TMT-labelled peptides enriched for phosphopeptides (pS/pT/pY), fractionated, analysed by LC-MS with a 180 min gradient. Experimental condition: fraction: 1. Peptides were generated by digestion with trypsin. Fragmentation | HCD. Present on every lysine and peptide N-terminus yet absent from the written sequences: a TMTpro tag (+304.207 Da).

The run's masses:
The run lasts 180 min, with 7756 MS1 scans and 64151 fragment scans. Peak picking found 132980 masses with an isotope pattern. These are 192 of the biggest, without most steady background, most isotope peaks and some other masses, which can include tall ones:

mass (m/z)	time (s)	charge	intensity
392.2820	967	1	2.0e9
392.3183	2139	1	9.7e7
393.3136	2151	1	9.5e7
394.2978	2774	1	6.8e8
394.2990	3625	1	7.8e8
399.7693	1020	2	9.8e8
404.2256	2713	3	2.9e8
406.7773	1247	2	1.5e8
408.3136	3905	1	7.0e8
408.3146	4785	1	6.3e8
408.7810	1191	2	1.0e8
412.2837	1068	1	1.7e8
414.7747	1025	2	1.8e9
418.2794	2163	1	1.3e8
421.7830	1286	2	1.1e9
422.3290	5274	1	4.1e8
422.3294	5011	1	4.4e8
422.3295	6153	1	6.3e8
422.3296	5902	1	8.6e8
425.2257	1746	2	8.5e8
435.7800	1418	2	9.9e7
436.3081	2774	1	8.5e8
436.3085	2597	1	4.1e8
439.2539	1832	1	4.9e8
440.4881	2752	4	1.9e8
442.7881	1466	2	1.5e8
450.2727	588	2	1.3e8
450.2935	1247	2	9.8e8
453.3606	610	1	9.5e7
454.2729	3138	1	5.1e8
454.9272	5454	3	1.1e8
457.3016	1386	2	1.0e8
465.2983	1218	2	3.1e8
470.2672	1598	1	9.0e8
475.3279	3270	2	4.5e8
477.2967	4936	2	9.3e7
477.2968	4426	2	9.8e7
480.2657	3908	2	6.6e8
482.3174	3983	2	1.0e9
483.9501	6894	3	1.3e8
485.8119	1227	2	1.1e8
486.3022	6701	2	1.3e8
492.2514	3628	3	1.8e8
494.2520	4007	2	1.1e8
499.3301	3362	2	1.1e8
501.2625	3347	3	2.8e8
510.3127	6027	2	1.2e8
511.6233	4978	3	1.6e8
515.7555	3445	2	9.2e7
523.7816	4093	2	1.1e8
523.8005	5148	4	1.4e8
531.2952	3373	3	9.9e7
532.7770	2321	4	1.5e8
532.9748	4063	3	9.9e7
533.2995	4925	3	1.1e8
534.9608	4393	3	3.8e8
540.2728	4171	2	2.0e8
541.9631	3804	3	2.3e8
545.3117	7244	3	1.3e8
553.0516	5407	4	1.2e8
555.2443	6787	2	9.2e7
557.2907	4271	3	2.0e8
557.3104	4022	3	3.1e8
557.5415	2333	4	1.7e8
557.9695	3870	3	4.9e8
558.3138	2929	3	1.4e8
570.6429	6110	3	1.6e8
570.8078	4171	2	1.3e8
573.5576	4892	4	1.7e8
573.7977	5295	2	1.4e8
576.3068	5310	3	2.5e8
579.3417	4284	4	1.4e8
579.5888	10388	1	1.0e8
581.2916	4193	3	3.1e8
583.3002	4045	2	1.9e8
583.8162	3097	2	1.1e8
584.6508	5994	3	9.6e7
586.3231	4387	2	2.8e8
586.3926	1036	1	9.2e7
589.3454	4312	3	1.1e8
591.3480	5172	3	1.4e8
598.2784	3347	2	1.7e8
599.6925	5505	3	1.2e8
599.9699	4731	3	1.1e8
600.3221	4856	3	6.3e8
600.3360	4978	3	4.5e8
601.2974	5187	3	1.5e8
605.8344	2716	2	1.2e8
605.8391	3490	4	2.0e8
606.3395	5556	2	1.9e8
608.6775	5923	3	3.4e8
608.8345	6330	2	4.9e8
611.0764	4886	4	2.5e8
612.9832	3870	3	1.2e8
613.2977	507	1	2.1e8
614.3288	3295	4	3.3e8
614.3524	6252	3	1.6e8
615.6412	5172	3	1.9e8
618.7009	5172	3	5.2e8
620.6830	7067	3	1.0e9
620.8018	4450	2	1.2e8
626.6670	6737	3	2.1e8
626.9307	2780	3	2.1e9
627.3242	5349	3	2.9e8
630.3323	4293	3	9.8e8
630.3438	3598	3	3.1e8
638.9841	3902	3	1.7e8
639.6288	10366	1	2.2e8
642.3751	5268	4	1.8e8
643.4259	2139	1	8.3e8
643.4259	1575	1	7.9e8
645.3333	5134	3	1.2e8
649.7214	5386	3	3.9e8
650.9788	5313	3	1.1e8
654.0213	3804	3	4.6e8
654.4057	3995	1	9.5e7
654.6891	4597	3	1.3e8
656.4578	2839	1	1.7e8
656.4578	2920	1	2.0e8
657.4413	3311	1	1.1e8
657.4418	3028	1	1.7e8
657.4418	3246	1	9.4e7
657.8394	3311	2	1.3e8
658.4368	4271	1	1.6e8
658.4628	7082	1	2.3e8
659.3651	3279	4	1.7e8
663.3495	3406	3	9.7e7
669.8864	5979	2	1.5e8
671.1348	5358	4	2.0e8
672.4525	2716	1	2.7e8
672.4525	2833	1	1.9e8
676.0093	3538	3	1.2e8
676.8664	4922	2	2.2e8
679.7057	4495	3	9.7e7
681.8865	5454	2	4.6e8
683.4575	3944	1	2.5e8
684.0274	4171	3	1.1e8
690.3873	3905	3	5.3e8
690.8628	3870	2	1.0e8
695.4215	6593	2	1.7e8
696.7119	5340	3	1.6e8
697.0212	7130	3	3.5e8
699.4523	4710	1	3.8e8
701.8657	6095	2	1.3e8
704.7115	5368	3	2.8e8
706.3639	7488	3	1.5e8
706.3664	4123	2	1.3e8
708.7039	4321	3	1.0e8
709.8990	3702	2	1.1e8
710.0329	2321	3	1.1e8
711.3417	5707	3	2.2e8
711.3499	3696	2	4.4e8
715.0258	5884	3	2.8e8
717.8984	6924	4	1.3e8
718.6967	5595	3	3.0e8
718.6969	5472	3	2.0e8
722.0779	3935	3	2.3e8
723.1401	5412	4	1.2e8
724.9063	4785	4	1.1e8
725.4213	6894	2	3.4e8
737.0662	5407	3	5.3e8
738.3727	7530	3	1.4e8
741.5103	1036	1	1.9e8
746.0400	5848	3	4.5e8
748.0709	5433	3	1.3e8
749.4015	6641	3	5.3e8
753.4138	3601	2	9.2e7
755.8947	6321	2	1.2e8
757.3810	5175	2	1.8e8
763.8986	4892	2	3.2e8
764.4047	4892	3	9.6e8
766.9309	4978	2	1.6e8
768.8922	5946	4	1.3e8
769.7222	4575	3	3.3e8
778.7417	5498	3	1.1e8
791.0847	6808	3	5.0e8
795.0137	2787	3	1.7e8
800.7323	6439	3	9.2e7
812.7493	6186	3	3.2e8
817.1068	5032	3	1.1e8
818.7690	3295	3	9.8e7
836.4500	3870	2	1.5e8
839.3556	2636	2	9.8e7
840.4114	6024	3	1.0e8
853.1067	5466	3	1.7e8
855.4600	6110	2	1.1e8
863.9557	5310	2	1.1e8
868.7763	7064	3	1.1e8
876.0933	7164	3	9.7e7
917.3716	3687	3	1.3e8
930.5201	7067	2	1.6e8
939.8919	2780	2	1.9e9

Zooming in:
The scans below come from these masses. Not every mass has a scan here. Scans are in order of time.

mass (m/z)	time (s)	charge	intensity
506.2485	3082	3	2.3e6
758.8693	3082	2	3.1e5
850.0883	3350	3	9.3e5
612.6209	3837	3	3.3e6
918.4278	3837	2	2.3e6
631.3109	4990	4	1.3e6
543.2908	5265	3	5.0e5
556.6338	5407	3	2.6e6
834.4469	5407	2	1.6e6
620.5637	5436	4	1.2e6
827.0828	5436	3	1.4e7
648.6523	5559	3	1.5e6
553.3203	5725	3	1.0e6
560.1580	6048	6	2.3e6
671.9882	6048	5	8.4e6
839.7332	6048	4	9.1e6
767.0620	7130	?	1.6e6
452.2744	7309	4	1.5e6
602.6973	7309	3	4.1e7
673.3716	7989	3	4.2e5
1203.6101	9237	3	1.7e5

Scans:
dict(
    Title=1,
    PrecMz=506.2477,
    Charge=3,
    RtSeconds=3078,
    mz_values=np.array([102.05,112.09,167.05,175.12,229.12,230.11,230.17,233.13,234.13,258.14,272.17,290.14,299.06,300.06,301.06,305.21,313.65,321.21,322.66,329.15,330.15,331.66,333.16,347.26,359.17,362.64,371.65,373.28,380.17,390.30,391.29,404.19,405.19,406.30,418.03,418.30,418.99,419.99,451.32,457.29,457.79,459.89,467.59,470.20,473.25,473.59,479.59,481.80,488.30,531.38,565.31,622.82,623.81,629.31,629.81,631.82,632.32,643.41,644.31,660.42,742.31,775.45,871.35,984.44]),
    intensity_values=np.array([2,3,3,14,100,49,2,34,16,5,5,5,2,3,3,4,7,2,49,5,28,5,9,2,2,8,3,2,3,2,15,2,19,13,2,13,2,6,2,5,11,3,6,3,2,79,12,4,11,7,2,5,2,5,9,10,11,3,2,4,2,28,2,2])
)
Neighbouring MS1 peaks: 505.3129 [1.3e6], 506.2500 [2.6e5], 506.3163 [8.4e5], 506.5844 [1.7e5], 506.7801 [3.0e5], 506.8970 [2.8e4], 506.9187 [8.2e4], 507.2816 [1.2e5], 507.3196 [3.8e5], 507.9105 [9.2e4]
Candidate sequences: {"LIEDERS[Phospho]DR": "99%"}
Fragment matches: y_1+ +R (175.12); y_2+ +D (290.14); y_5++ +ERS[Phospho] (371.65); b_1+ +L (418.30); b_2+ +I (531.38); b_3+ +E (660.42); b_4+ +D (775.45); y_3-H3PO4+ (359.17); y_4-H3PO4++ (258.14); y_5-H3PO4+ (644.31); y_5-H3PO4++ (322.66); y_5-H2O++ (362.64); y_6-H3PO4++ (380.17); b_7-H3PO4++ (565.31); b_8-H3PO4++ (622.82); a_1+ (390.30); p-H3PO4+++ (473.59); imm(E) (102.05); imm(R-NH3) (112.09); cleaved tag (305.21)

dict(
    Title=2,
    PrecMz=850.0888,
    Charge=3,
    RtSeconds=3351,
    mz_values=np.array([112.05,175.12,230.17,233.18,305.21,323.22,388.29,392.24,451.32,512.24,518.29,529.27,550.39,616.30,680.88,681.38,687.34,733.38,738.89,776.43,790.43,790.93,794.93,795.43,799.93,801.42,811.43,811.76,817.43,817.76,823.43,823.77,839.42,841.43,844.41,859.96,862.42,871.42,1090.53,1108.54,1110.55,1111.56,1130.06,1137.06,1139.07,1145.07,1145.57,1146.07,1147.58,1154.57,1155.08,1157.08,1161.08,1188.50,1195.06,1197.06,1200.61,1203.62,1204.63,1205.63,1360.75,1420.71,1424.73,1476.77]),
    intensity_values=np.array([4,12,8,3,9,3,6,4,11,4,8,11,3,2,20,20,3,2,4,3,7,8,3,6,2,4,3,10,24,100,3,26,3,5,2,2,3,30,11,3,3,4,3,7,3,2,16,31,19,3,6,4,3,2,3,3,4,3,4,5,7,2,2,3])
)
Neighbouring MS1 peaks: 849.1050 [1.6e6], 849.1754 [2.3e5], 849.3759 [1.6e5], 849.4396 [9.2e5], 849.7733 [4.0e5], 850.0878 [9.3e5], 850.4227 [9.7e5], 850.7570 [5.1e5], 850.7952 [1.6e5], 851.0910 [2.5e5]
Candidate sequences: {"SGS[Phospho]SQELDGKPSASPQER": "75%", "SGSS[Phospho]QELDGKPSASPQER": "15%"}
The fragments leave the site open.
Fragment matches, taking the likeliest candidate: y_1+ +R (175.12); y_4+ +PQE (529.27); y_5+ +S (616.30); y_6+ +A (687.34); y_8+ +PS (871.42); y_10+ +GK (1360.75); y_10++ (680.88); y_12++ +LD (794.93); b_1+ +S (392.24); b_8+ (1188.50); b_10++ +GK (839.42); y_4-NH3+ (512.24); b_3-H3PO4+ (518.29); b_5-H3PO4+ (733.38); b_6-H3PO4+ (862.42); b_8-H3PO4+ (1090.53); b_10-H3PO4++ (790.43); p-H3PO4+++ (817.43); p-NH3+++ (844.41); cleaved tag (305.21); y_10++ iso1 (681.38); b_10-H3PO4++ iso1 (790.93); y_12++ iso1 (795.43)

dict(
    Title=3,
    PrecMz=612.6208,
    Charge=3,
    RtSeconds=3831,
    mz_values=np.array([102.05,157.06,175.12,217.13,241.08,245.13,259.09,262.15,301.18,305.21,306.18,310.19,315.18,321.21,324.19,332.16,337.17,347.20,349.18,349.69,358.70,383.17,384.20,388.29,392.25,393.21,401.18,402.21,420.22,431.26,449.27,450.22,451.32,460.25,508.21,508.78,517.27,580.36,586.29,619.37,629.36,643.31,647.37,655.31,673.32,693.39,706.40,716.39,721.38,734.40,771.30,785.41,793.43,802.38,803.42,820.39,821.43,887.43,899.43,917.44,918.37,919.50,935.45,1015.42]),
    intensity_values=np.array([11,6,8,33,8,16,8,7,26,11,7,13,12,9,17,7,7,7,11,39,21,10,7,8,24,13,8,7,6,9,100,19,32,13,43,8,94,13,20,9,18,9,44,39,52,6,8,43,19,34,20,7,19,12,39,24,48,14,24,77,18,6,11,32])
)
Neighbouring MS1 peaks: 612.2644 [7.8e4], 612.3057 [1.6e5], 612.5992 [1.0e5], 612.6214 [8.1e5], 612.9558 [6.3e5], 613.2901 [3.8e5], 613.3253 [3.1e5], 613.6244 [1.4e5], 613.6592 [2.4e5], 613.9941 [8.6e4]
Candidate sequences: {"SGPTSSPFSS[Phospho]PASSR": "98%"}
Fragment matches: y_1+ +R (175.12); y_2+ +S (262.15); y_3+ +S (349.18); y_4+ +A (420.22); y_5+ +P (517.27); y_7+ +SS[Phospho] (771.30); y_8+ +F (918.37); y_9+ +P (1015.42); y_9++ (508.21); b_1+ +S (392.25); b_2+ +G (449.27); b_4+ +PT (647.37); b_5+ +S (734.40); b_6+ +S (821.43); y_3-NH3+ (332.16); y_6-H3PO4+ (586.29); y_7-H3PO4+ (673.32); y_7-H3PO4++ (337.17); y_8-H3PO4+ (820.39); y_9-H3PO4+ (917.44); b_2-H2O+ (431.26); b_4-H2O+ (629.36); b_5-H2O+ (716.39); b_6-H2O+ (803.42); a_4+ (619.37); a_5+ (706.40); a_6+ (793.43); internal PF-CO (217.13); internal PF (245.13); cleaved tag (305.21)

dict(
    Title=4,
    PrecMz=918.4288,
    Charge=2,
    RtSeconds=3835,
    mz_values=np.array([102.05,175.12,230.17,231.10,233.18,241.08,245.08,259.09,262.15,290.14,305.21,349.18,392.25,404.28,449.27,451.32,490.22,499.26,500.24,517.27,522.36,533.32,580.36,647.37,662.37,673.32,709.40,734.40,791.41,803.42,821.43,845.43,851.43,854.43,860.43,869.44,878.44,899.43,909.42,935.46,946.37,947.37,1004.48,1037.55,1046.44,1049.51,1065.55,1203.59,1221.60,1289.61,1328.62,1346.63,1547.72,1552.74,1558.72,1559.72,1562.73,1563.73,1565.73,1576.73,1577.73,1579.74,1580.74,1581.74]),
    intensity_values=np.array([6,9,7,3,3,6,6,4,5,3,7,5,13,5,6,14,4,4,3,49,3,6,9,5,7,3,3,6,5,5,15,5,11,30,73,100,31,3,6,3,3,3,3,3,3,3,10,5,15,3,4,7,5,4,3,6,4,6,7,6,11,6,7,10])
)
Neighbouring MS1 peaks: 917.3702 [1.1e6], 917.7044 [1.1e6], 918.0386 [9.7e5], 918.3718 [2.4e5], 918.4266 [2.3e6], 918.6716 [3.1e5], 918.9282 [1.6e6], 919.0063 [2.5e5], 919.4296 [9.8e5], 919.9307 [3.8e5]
Same neutral mass as scan 3, in a different charge state and at about the same time. Recurring here: that scan's b_2+, b_4+, b_5+, b_6+, y_1+, y_2+, y_3+ and y_5+.
Candidate sequences: {"SGPTSSPFSS[Phospho]PASSR": "95%"}
Fragment matches: y_1+ +R (175.12); y_2+ +S (262.15); y_3+ +S (349.18); y_5+ +PA (517.27); b_1+ +S (392.25); b_2+ +G (449.27); b_4+ +PT (647.37); b_5+ +S (734.40); b_6+ +S (821.43); b_8+ +PF (1065.55); y_5-H2O+ (499.26); y_5-NH3+ (500.24); y_7-H3PO4+ (673.32); y_10-H3PO4+ (1004.48); y_13-H3PO4+ (1289.61); y_14-H3PO4+ (1346.63); b_6-H2O+ (803.42); b_10-H3PO4+ (1221.60); a_8+ (1037.55); p-H3PO4++ (869.44); p-H2O++ (909.42); cleaved tag (305.21)

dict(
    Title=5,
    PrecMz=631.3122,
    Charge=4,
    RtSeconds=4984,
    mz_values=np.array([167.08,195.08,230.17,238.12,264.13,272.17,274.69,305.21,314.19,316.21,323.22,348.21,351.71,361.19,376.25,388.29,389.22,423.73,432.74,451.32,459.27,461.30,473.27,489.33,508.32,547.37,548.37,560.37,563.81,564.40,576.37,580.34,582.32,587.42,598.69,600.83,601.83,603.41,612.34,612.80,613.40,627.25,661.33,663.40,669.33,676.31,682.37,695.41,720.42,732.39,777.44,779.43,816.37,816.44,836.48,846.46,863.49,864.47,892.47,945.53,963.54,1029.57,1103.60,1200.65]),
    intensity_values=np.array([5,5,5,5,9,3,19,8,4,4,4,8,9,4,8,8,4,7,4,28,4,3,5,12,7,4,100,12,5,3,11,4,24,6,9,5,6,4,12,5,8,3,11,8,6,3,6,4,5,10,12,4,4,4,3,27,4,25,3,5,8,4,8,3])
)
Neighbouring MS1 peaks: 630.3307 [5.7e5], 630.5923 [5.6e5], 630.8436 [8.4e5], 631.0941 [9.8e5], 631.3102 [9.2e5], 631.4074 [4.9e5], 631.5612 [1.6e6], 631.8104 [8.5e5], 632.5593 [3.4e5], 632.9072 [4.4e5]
Candidate sequences: {"ALSSGGSVAS[Phospho]PPPS[Phospho]PAM[Oxidation]PK": "95%"}
Fragment matches: y_1+ +K (451.32); y_2+ +P (548.37); y_2++ (274.69); y_3+ +M[Oxidation] (695.41); y_3++ (348.21); y_5+ +PA (863.49); y_8++ +PPS[Phospho] (612.80); y_9++ +P (661.33); b_1+ +A (376.25); b_2+ +L (489.33); b_3+ +S (576.37); b_4+ +S (663.40); b_5+ +G (720.42); b_6+ +G (777.44); b_7+ +S (864.47); b_8+ +V (963.54); y_3-CH4SO++ (316.21); y_5-NH3++ (423.73); y_7-H3PO4+ (1029.57); y_8-H3PO4++ (563.81); y_9-H3PO4++ (612.34); b_7-H2O+ (846.46); b_8-H2O+ (945.53); b_10-H3PO4+ (1103.60); b_11-H3PO4+ (1200.65); a_7+ (836.48); internal PPPS[Phospho]PA (627.25); cleaved tag (305.21)

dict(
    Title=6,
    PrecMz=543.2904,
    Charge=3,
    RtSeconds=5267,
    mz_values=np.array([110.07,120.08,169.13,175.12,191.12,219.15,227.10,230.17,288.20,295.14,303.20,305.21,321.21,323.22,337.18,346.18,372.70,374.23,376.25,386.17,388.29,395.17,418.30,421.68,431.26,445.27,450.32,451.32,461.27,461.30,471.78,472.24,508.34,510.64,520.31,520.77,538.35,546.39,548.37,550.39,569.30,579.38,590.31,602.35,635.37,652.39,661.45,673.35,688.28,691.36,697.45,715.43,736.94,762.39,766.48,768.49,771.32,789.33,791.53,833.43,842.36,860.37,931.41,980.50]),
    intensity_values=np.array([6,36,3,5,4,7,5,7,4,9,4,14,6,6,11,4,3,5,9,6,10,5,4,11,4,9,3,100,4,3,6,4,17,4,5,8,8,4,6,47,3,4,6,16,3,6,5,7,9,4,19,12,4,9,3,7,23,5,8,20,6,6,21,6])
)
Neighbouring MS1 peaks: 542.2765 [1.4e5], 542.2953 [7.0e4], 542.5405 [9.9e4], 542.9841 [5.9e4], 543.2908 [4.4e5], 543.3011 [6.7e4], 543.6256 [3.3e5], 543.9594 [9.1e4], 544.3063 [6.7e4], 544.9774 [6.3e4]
Candidate sequences: {"S[Phospho]SETAAFVK": "70%", "SS[Phospho]ETAAFVK": "30%"}
The fragments leave the site open.
Fragment matches, taking the likeliest candidate: y_1+ +K (451.32); y_2+ +V (550.39); y_3+ +F (697.45); y_4+ +A (768.49); b_3+ +S[Phospho]SE (688.28); b_4+ +T (789.33); b_5+ +A (860.37); b_6+ +A (931.41); b_2-H3PO4+ (461.27); b_3-H3PO4+ (590.31); b_4-H3PO4+ (691.36); b_4-H2O+ (771.32); b_5-H3PO4+ (762.39); b_5-H2O+ (842.36); b_6-H3PO4+ (833.43); b_7-H3PO4+ (980.50); imm(F) (120.08); cleaved tag (305.21)

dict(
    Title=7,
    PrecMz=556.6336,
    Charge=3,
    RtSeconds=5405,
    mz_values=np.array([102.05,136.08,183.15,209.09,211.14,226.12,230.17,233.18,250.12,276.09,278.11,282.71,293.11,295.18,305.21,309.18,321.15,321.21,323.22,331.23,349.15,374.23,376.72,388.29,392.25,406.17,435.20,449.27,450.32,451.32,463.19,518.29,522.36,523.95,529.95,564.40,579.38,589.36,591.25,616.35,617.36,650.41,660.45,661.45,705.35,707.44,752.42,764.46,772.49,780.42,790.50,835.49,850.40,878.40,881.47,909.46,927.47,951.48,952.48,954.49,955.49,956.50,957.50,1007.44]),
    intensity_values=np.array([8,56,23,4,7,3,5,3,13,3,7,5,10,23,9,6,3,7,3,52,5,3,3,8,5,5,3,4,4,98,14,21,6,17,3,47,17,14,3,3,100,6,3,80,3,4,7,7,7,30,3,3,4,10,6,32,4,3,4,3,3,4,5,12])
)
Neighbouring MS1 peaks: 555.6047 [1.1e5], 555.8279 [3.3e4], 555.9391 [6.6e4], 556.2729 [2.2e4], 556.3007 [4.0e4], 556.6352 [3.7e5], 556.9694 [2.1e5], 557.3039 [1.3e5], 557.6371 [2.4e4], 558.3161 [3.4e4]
Candidate sequences: {"SGS[Phospho]VYEPLK": "99%"}
Fragment matches: y_1+ +K (451.32); y_2+ +L (564.40); y_2++ (282.71); y_3+ +P (661.45); y_3++ (331.23); y_4+ +E (790.50); b_1+ +S (392.25); b_2+ +G (449.27); b_5+ +S[Phospho]VY (878.40); b_6+ +E (1007.44); y_4-H2O+ (772.49); b_3-H3PO4+ (518.29); b_4-H3PO4+ (617.36); b_5-H3PO4+ (780.42); b_6-H3PO4+ (909.46); a_5+ (850.40); internal PL-CO (183.15); internal PL (211.14); internal YE (293.11); imm(E) (102.05); imm(Y) (136.08); cleaved tag (305.21)

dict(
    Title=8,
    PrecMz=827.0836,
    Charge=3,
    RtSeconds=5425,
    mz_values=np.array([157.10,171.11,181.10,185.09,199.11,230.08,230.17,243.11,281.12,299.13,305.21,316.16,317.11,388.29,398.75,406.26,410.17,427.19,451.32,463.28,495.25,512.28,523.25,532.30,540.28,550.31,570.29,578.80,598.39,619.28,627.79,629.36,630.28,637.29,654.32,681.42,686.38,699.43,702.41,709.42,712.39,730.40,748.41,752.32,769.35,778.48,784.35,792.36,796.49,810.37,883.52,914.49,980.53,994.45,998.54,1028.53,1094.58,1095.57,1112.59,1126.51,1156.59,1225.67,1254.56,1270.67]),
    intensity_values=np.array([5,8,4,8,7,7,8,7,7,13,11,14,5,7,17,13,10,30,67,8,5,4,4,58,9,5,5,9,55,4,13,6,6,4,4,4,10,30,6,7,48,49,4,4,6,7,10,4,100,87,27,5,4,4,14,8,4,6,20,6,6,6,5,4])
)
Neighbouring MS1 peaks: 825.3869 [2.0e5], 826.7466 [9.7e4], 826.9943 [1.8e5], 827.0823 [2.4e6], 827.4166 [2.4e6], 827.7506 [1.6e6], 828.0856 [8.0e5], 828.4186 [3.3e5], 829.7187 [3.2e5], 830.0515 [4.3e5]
Candidate sequences: {"TGS[Phospho]PTPSNQLNDSPTFK": "95%"}
Fragment matches: y_1+ +K (451.32); y_2+ +F (598.39); y_3+ +T (699.43); y_4+ +P (796.49); y_4++ (398.75); y_5+ +S (883.52); y_6+ +D (998.54); y_7+ +N (1112.59); y_8+ +L (1225.67); b_1+ +T (406.26); b_2+ +G (463.28); b_3+ +S[Phospho] (630.28); b_8+ (1126.51); b_9+ +Q (1254.56); y_3-H2O+ (681.42); y_4-H2O+ (778.48); y_6-H2O+ (980.53); y_7-H2O+ (1094.58); y_7-NH3+ (1095.57); b_3-H3PO4+ (532.30); b_4-H3PO4+ (629.36); b_5-H3PO4+ (730.40); b_5-H2O+ (810.37); b_7-H3PO4+ (914.49); b_7-H2O+ (994.45); b_8-H3PO4+ (1028.53); b_9-H3PO4+ (1156.59); internal PS-CO (157.10); internal PT-CO (171.11); internal PT-H2O (181.10); internal PS (185.09); internal PT (199.11); internal ND (230.08); internal NQ (243.11); internal PSN-H2O (281.12); internal PSN (299.13); internal NDS (317.11); internal PSNQ (427.19); internal PSNQL (540.28); internal PSNQLN (654.32); cleaved tag (305.21)

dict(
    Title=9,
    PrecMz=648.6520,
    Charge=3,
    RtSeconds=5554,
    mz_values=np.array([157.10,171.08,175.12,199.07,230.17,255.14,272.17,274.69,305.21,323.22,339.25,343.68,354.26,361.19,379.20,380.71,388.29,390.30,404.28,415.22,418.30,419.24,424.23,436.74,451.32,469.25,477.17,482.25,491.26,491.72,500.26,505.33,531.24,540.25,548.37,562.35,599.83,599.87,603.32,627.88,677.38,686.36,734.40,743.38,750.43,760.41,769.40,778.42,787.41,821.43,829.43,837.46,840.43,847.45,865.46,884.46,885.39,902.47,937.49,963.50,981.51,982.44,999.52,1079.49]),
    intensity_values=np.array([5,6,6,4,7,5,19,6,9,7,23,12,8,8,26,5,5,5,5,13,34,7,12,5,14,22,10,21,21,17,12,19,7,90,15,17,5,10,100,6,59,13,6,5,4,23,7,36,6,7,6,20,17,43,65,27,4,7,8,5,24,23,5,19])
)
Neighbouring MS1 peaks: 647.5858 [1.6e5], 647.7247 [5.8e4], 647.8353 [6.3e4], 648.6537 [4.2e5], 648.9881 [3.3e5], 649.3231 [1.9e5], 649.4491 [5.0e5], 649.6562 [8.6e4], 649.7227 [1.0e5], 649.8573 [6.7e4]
Candidate sequences: {"LSGDTSPPTT[Phospho]PSFPR": "98%"}
Fragment matches: y_1+ +R (175.12); y_2+ +P (272.17); y_3+ +F (419.24); y_5+ +PS (603.32); y_7+ +TT[Phospho] (885.39); y_8+ +P (982.44); y_8++ (491.72); y_9+ +P (1079.49); y_9++ (540.25); b_1+ +L (418.30); b_2+ +S (505.33); b_3+ +G (562.35); b_4+ +D (677.38); b_5+ +T (778.42); b_6+ +S (865.46); y_2-NH3+ (255.14); y_6-H3PO4+ (686.36); y_6-H3PO4++ (343.68); y_7-H3PO4+ (787.41); y_8-H3PO4+ (884.46); y_9-H3PO4+ (981.51); y_9-H3PO4++ (491.26); y_9-H2O++ (531.24); b_5-H2O+ (760.41); b_6-H2O+ (847.45); a_1+ (390.30); a_5+ (750.43); a_6+ (837.46); internal PPTT[Phospho] (477.17); cleaved tag (305.21)

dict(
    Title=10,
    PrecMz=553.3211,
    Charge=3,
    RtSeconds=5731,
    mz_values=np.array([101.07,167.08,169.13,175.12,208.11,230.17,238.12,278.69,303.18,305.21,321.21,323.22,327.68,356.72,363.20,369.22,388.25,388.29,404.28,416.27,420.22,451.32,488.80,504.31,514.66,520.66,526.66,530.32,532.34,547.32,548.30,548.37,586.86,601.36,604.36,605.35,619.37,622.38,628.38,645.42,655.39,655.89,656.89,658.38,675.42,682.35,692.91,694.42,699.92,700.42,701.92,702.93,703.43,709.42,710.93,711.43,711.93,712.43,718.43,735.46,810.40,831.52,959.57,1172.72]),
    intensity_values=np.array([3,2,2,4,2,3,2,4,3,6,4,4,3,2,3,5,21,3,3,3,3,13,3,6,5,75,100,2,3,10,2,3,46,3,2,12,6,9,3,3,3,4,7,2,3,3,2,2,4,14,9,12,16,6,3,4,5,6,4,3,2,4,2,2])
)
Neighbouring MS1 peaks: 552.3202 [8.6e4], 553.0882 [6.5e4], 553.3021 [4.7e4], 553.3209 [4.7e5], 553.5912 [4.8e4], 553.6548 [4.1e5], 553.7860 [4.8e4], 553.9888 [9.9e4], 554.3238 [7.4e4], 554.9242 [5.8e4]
Candidate sequences: {"T[Phospho]PVQLLPRPPR": "99%"}
Fragment matches: y_1+ +R (175.12); y_3+ +PP (369.22); y_5+ +PR (622.38); y_6+ +L (735.46); y_8++ +QL (488.80); y_10+ +PV (1172.72); y_10++ (586.86); b_3+ +T[Phospho]PV (682.35); b_4+ +Q (810.40); y_5-NH3+ (605.35); y_5-NH3++ (303.18); y_6-NH3+ (718.43); y_7-NH3+ (831.52); y_7-NH3++ (416.27); y_8-NH3+ (959.57); b_4-H3PO4+ (712.43); p-H3PO4+++ (520.66); p-H2O+++ (547.32); imm(Q) (101.07); cleaved tag (305.21)

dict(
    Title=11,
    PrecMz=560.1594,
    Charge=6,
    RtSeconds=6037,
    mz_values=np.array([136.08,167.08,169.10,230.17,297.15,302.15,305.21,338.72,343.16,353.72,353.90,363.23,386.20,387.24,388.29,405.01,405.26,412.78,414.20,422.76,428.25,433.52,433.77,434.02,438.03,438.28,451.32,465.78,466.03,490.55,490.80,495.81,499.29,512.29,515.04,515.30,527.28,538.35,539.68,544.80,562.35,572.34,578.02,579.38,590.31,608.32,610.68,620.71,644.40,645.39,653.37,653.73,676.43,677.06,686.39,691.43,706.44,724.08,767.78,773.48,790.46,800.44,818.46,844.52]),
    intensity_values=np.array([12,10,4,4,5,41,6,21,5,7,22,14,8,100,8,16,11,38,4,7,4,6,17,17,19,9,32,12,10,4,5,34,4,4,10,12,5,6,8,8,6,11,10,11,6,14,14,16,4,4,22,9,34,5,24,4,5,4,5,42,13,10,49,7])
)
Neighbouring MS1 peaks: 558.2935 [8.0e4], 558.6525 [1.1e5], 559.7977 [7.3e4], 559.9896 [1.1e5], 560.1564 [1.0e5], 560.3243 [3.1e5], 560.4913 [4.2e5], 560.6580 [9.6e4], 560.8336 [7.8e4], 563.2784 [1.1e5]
Candidate sequences: {"SKPS[Phospho]PPKDQVLGDGIAPPQK": "95%"}
Fragment matches: y_1+ +K (451.32); y_2+ +Q (579.38); y_3+ +P (676.43); y_3++ (338.72); y_4+ +P (773.48); y_4++ (387.24); y_5+ +A (844.52); y_5++ (422.76); b_2++ +SK (412.78); b_4++ +PS[Phospho] (544.80); b_7+++ +PPK (572.34); b_8+++ +D (610.68); b_9+++ +Q (653.37); b_10+++ +V (686.39); b_11+++ +L (724.08); b_14+++ +GDG (800.44); y_2-NH3+ (562.35); b_4-H3PO4++ (495.81); internal AP (169.10); internal DQV (343.16); internal PKD (645.39); cleaved tag (305.21)

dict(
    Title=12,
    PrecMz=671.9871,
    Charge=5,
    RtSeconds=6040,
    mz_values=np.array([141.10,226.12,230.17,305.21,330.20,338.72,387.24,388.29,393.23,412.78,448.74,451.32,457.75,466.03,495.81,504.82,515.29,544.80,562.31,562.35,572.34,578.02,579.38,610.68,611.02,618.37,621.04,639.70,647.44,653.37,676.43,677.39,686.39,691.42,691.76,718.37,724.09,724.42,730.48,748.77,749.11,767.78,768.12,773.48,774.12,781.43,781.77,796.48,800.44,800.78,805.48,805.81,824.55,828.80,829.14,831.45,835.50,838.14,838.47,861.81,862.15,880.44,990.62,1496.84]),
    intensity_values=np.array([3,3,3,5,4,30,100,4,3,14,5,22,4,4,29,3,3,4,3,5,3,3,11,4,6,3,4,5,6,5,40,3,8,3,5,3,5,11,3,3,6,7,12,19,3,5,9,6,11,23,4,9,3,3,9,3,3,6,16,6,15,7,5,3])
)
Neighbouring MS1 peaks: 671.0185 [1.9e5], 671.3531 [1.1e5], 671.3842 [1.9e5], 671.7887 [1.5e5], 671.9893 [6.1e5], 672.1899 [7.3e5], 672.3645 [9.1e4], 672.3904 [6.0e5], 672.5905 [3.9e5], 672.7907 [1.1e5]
Same neutral mass as scan 11, in a different charge state and at about the same time. Shared peaks include scan 11's b_11+++, b_14+++, y_1+, y_2+, y_3+, y_3++, y_4+ and y_4++.
Candidate sequences: {"SKPS[Phospho]PPKDQVLGDGIAPPQK": "98%"}
Fragment matches: y_1+ +K (451.32); y_2+ +Q (579.38); y_3+ +P (676.43); y_3++ (338.72); y_4+ +P (773.48); y_4++ (387.24); y_15+++ (724.42); b_2+ +SK (824.55); b_2++ (412.78); b_4++ +PS[Phospho] (544.80); b_7+++ +PPK (572.34); b_8+++ +D (610.68); b_9+++ +Q (653.37); b_10+++ +V (686.39); b_11+++ +L (724.09); b_13+++ +GD (781.43); b_14+++ +G (800.44); b_15+++ +I (838.14); b_16+++ +A (861.81); y_2-NH3+ (562.35); y_3-NH3++ (330.20); b_4-H3PO4+ (990.62); b_4-H3PO4++ (495.81); internal PQ (226.12); cleaved tag (305.21); b_8+++ iso1 (611.02); b_13+++ iso1 (781.77); b_14+++ iso1 (800.78); b_15+++ iso1 (838.47); b_16+++ iso1 (862.15)

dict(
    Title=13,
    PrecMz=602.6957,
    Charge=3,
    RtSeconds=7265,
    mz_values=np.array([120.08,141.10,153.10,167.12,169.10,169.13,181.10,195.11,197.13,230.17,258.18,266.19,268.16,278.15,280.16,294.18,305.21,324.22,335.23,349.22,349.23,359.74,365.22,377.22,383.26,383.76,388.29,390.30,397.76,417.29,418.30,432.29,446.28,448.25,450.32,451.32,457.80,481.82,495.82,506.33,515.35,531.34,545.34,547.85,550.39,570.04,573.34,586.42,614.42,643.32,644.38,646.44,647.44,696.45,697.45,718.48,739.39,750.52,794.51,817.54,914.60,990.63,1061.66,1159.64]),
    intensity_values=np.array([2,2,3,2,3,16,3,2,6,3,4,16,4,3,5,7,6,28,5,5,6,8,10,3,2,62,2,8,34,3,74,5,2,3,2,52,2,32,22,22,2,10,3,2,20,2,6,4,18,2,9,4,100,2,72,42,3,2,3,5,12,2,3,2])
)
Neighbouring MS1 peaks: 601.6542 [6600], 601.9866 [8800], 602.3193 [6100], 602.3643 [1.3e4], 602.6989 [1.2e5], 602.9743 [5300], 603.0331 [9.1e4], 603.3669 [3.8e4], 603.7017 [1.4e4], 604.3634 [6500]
Candidate sequences: {"IPVT[Phospho]PPVAPVK": "99%"}
Fragment matches: y_1+ +K (451.32); y_2+ +V (550.39); y_3+ +P (647.44); y_3++ (324.22); y_4+ +A (718.48); y_4++ (359.74); y_5+ +V (817.54); y_6+ +P (914.60); y_6++ (457.80); y_7++ +P (506.33); b_1+ +I (418.30); b_2+ +P (515.35); b_3+ +V (614.42); b_8+ (1159.64); y_8-H3PO4++ (547.85); b_4-H3PO4+ (697.45); b_5-H3PO4+ (794.51); b_7-H3PO4+ (990.63); b_8-H3PO4+ (1061.66); a_1+ (390.30); a_3+ (586.42); p-H3PO4+++ (570.04); internal AP-CO (141.10); internal PP-CO (167.12); internal AP (169.10); internal PV-CO (169.13); internal PP (195.11); internal PV (197.13); internal PVA (268.16); internal PPV (294.18); internal PPVA (365.22); cleaved tag (305.21)

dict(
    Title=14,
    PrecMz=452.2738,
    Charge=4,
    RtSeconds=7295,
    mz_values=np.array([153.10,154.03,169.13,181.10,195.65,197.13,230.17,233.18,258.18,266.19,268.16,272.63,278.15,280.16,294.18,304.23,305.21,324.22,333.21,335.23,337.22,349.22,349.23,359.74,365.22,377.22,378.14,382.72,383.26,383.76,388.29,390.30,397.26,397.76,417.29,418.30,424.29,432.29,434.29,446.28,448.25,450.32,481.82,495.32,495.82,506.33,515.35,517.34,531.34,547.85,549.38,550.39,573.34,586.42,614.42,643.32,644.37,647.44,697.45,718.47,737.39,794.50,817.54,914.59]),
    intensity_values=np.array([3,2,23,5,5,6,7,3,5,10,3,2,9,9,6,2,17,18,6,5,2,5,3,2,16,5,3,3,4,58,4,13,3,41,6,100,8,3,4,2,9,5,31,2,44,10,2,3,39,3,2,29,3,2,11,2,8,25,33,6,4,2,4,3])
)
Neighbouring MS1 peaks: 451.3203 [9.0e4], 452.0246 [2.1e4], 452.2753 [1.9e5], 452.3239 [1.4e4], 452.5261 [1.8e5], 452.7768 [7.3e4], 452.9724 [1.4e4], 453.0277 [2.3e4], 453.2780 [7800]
The same neutral mass as scan 13, in a different charge state and at about the same time. Shared peaks include that scan's y_2+, y_3+, y_3++, y_4+, y_4++, y_5+, y_6+ and y_7++.
Candidate sequences: {"IPVT[Phospho]PPVAPVK": "99%"}
Fragment matches: y_2+ +VK (550.39); y_3+ +P (647.44); y_3++ (324.22); y_4+ +A (718.47); y_4++ (359.74); y_5+ +V (817.54); y_6+ +P (914.59); y_7++ +P (506.33); b_1+ +I (418.30); b_2+ +P (515.35); b_3+ +V (614.42); y_1-NH3+ (434.29); y_8-H3PO4++ (547.85); b_4-H3PO4+ (697.45); b_5-H3PO4+ (794.50); a_1+ (390.30); a_3+ (586.42); internal PVA (268.16); internal PPV (294.18); internal PPVA (365.22); internal PVT[Phospho] (378.14); cleaved tag (305.21)

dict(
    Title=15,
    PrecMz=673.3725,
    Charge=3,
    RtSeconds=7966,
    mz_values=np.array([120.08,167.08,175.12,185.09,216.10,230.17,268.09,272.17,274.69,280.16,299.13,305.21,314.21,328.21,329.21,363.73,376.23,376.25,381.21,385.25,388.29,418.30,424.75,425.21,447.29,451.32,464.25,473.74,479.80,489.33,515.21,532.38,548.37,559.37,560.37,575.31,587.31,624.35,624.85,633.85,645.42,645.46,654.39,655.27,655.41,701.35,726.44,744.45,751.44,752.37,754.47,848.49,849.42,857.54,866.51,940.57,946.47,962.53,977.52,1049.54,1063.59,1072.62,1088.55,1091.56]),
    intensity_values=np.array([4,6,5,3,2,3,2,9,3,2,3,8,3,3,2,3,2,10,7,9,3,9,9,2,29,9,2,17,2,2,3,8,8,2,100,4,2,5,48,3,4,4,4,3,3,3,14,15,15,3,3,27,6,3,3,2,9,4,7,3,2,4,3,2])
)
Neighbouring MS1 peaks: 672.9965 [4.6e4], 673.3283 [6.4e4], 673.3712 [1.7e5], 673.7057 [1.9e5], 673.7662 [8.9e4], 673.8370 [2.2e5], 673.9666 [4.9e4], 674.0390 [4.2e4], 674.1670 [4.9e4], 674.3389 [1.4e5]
Candidate sequences: {"AALPSLTNPPSLS[Phospho]PIR": "90%", "AALPSLTNPPS[Phospho]LSPIR": "10%"}
The fragments leave the site open.
Fragment matches, taking the likeliest candidate: y_1+ +R (175.12); y_3+ +PI (385.25); y_6+ +SLS[Phospho] (752.37); y_7+ +P (849.42); y_7++ (425.21); y_8+ +P (946.47); y_8++ (473.74); b_1+ +A (376.25); b_2+ +A (447.29); b_3+ +L (560.37); b_5+ +PS (744.45); b_6+ +L (857.54); b_8+ +TN (1072.62); y_6-H3PO4+ (654.39); y_7-H3PO4+ (751.44); y_7-H3PO4++ (376.23); y_8-H3PO4+ (848.49); y_8-H3PO4++ (424.75); y_9-H3PO4+ (962.53); y_10-H3PO4+ (1063.59); b_5-H2O+ (726.44); b_7-H2O+ (940.57); a_3+ (532.38); internal PS-H2O (167.08); internal PS (185.09); internal TN (216.10); cleaved tag (305.21)

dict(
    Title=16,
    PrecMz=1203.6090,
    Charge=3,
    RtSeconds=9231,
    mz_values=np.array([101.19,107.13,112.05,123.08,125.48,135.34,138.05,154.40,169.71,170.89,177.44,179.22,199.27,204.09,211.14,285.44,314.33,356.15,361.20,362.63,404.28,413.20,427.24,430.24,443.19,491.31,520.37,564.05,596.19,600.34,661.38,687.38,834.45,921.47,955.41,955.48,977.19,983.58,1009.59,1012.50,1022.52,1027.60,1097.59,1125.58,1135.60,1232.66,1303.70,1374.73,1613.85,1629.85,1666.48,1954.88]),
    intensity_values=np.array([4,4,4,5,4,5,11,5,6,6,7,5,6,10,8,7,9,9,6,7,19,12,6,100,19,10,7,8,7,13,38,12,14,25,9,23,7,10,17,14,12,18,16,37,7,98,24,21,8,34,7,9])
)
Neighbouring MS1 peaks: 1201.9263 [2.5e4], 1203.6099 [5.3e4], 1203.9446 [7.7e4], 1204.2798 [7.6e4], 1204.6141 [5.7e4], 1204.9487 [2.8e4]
Candidate sequences: {"VSTS[Phospho]PVGLPSIDPSGNSPSAAAPLTSFSGIPGTR": "85%", "VST[Phospho]SPVGLPSIDPSGNSPSAAAPLTSFSGIPGTR": "10%"}
The fragments leave the site open.
Fragment matches, taking the likeliest candidate: y_4+ (430.24); y_6+ +GI (600.34); y_7+ +S (687.38); y_8+ +F (834.45); y_9+ +S (921.47); y_10+ +T (1022.52); y_11+ +L (1135.60); y_12+ +P (1232.66); y_13+ +A (1303.70); y_14+ +A (1374.73); y_17+ +PSA (1629.85); b_1+ +V (404.28); b_2+ +S (491.31); b_6+ (955.48); b_7+ +G (1012.50); b_8+ +L (1125.58); b_4-H3PO4+ (661.38); b_8-H3PO4+ (1027.60); a_8+ (1097.59); internal LP (211.14); internal PSGN (356.15); internal PSID (413.20); internal PSGNS (443.19)

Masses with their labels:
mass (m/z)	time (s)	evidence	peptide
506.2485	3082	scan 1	LIEDERS[Phospho]DR
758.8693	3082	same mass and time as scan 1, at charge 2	LIEDERS[Phospho]DR
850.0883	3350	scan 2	SGS[Phospho]SQELDGKPSASPQER (site uncertain)
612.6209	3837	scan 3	SGPTSSPFSS[Phospho]PASSR
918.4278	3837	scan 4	SGPTSSPFSS[Phospho]PASSR
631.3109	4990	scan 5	ALSSGGSVAS[Phospho]PPPS[Phospho]PAM[Oxidation]PK
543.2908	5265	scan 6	S[Phospho]SETAAFVK (site uncertain)
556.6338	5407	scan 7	SGS[Phospho]VYEPLK
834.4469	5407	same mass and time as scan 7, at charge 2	SGS[Phospho]VYEPLK
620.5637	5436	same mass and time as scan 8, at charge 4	TGS[Phospho]PTPSNQLNDSPTFK
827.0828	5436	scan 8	TGS[Phospho]PTPSNQLNDSPTFK
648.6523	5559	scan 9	LSGDTSPPTT[Phospho]PSFPR
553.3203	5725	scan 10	T[Phospho]PVQLLPRPPR
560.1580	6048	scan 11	SKPS[Phospho]PPKDQVLGDGIAPPQK
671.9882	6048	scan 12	SKPS[Phospho]PPKDQVLGDGIAPPQK
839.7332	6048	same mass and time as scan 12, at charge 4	SKPS[Phospho]PPKDQVLGDGIAPPQK
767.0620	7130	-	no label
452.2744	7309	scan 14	IPVT[Phospho]PPVAPVK
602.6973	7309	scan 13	IPVT[Phospho]PPVAPVK
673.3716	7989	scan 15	AALPSLTNPPSLS[Phospho]PIR (site uncertain)
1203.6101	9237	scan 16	VSTS[Phospho]PVGLPSIDPSGNSPSAAAPLTSFSGIPGTR (site uncertain)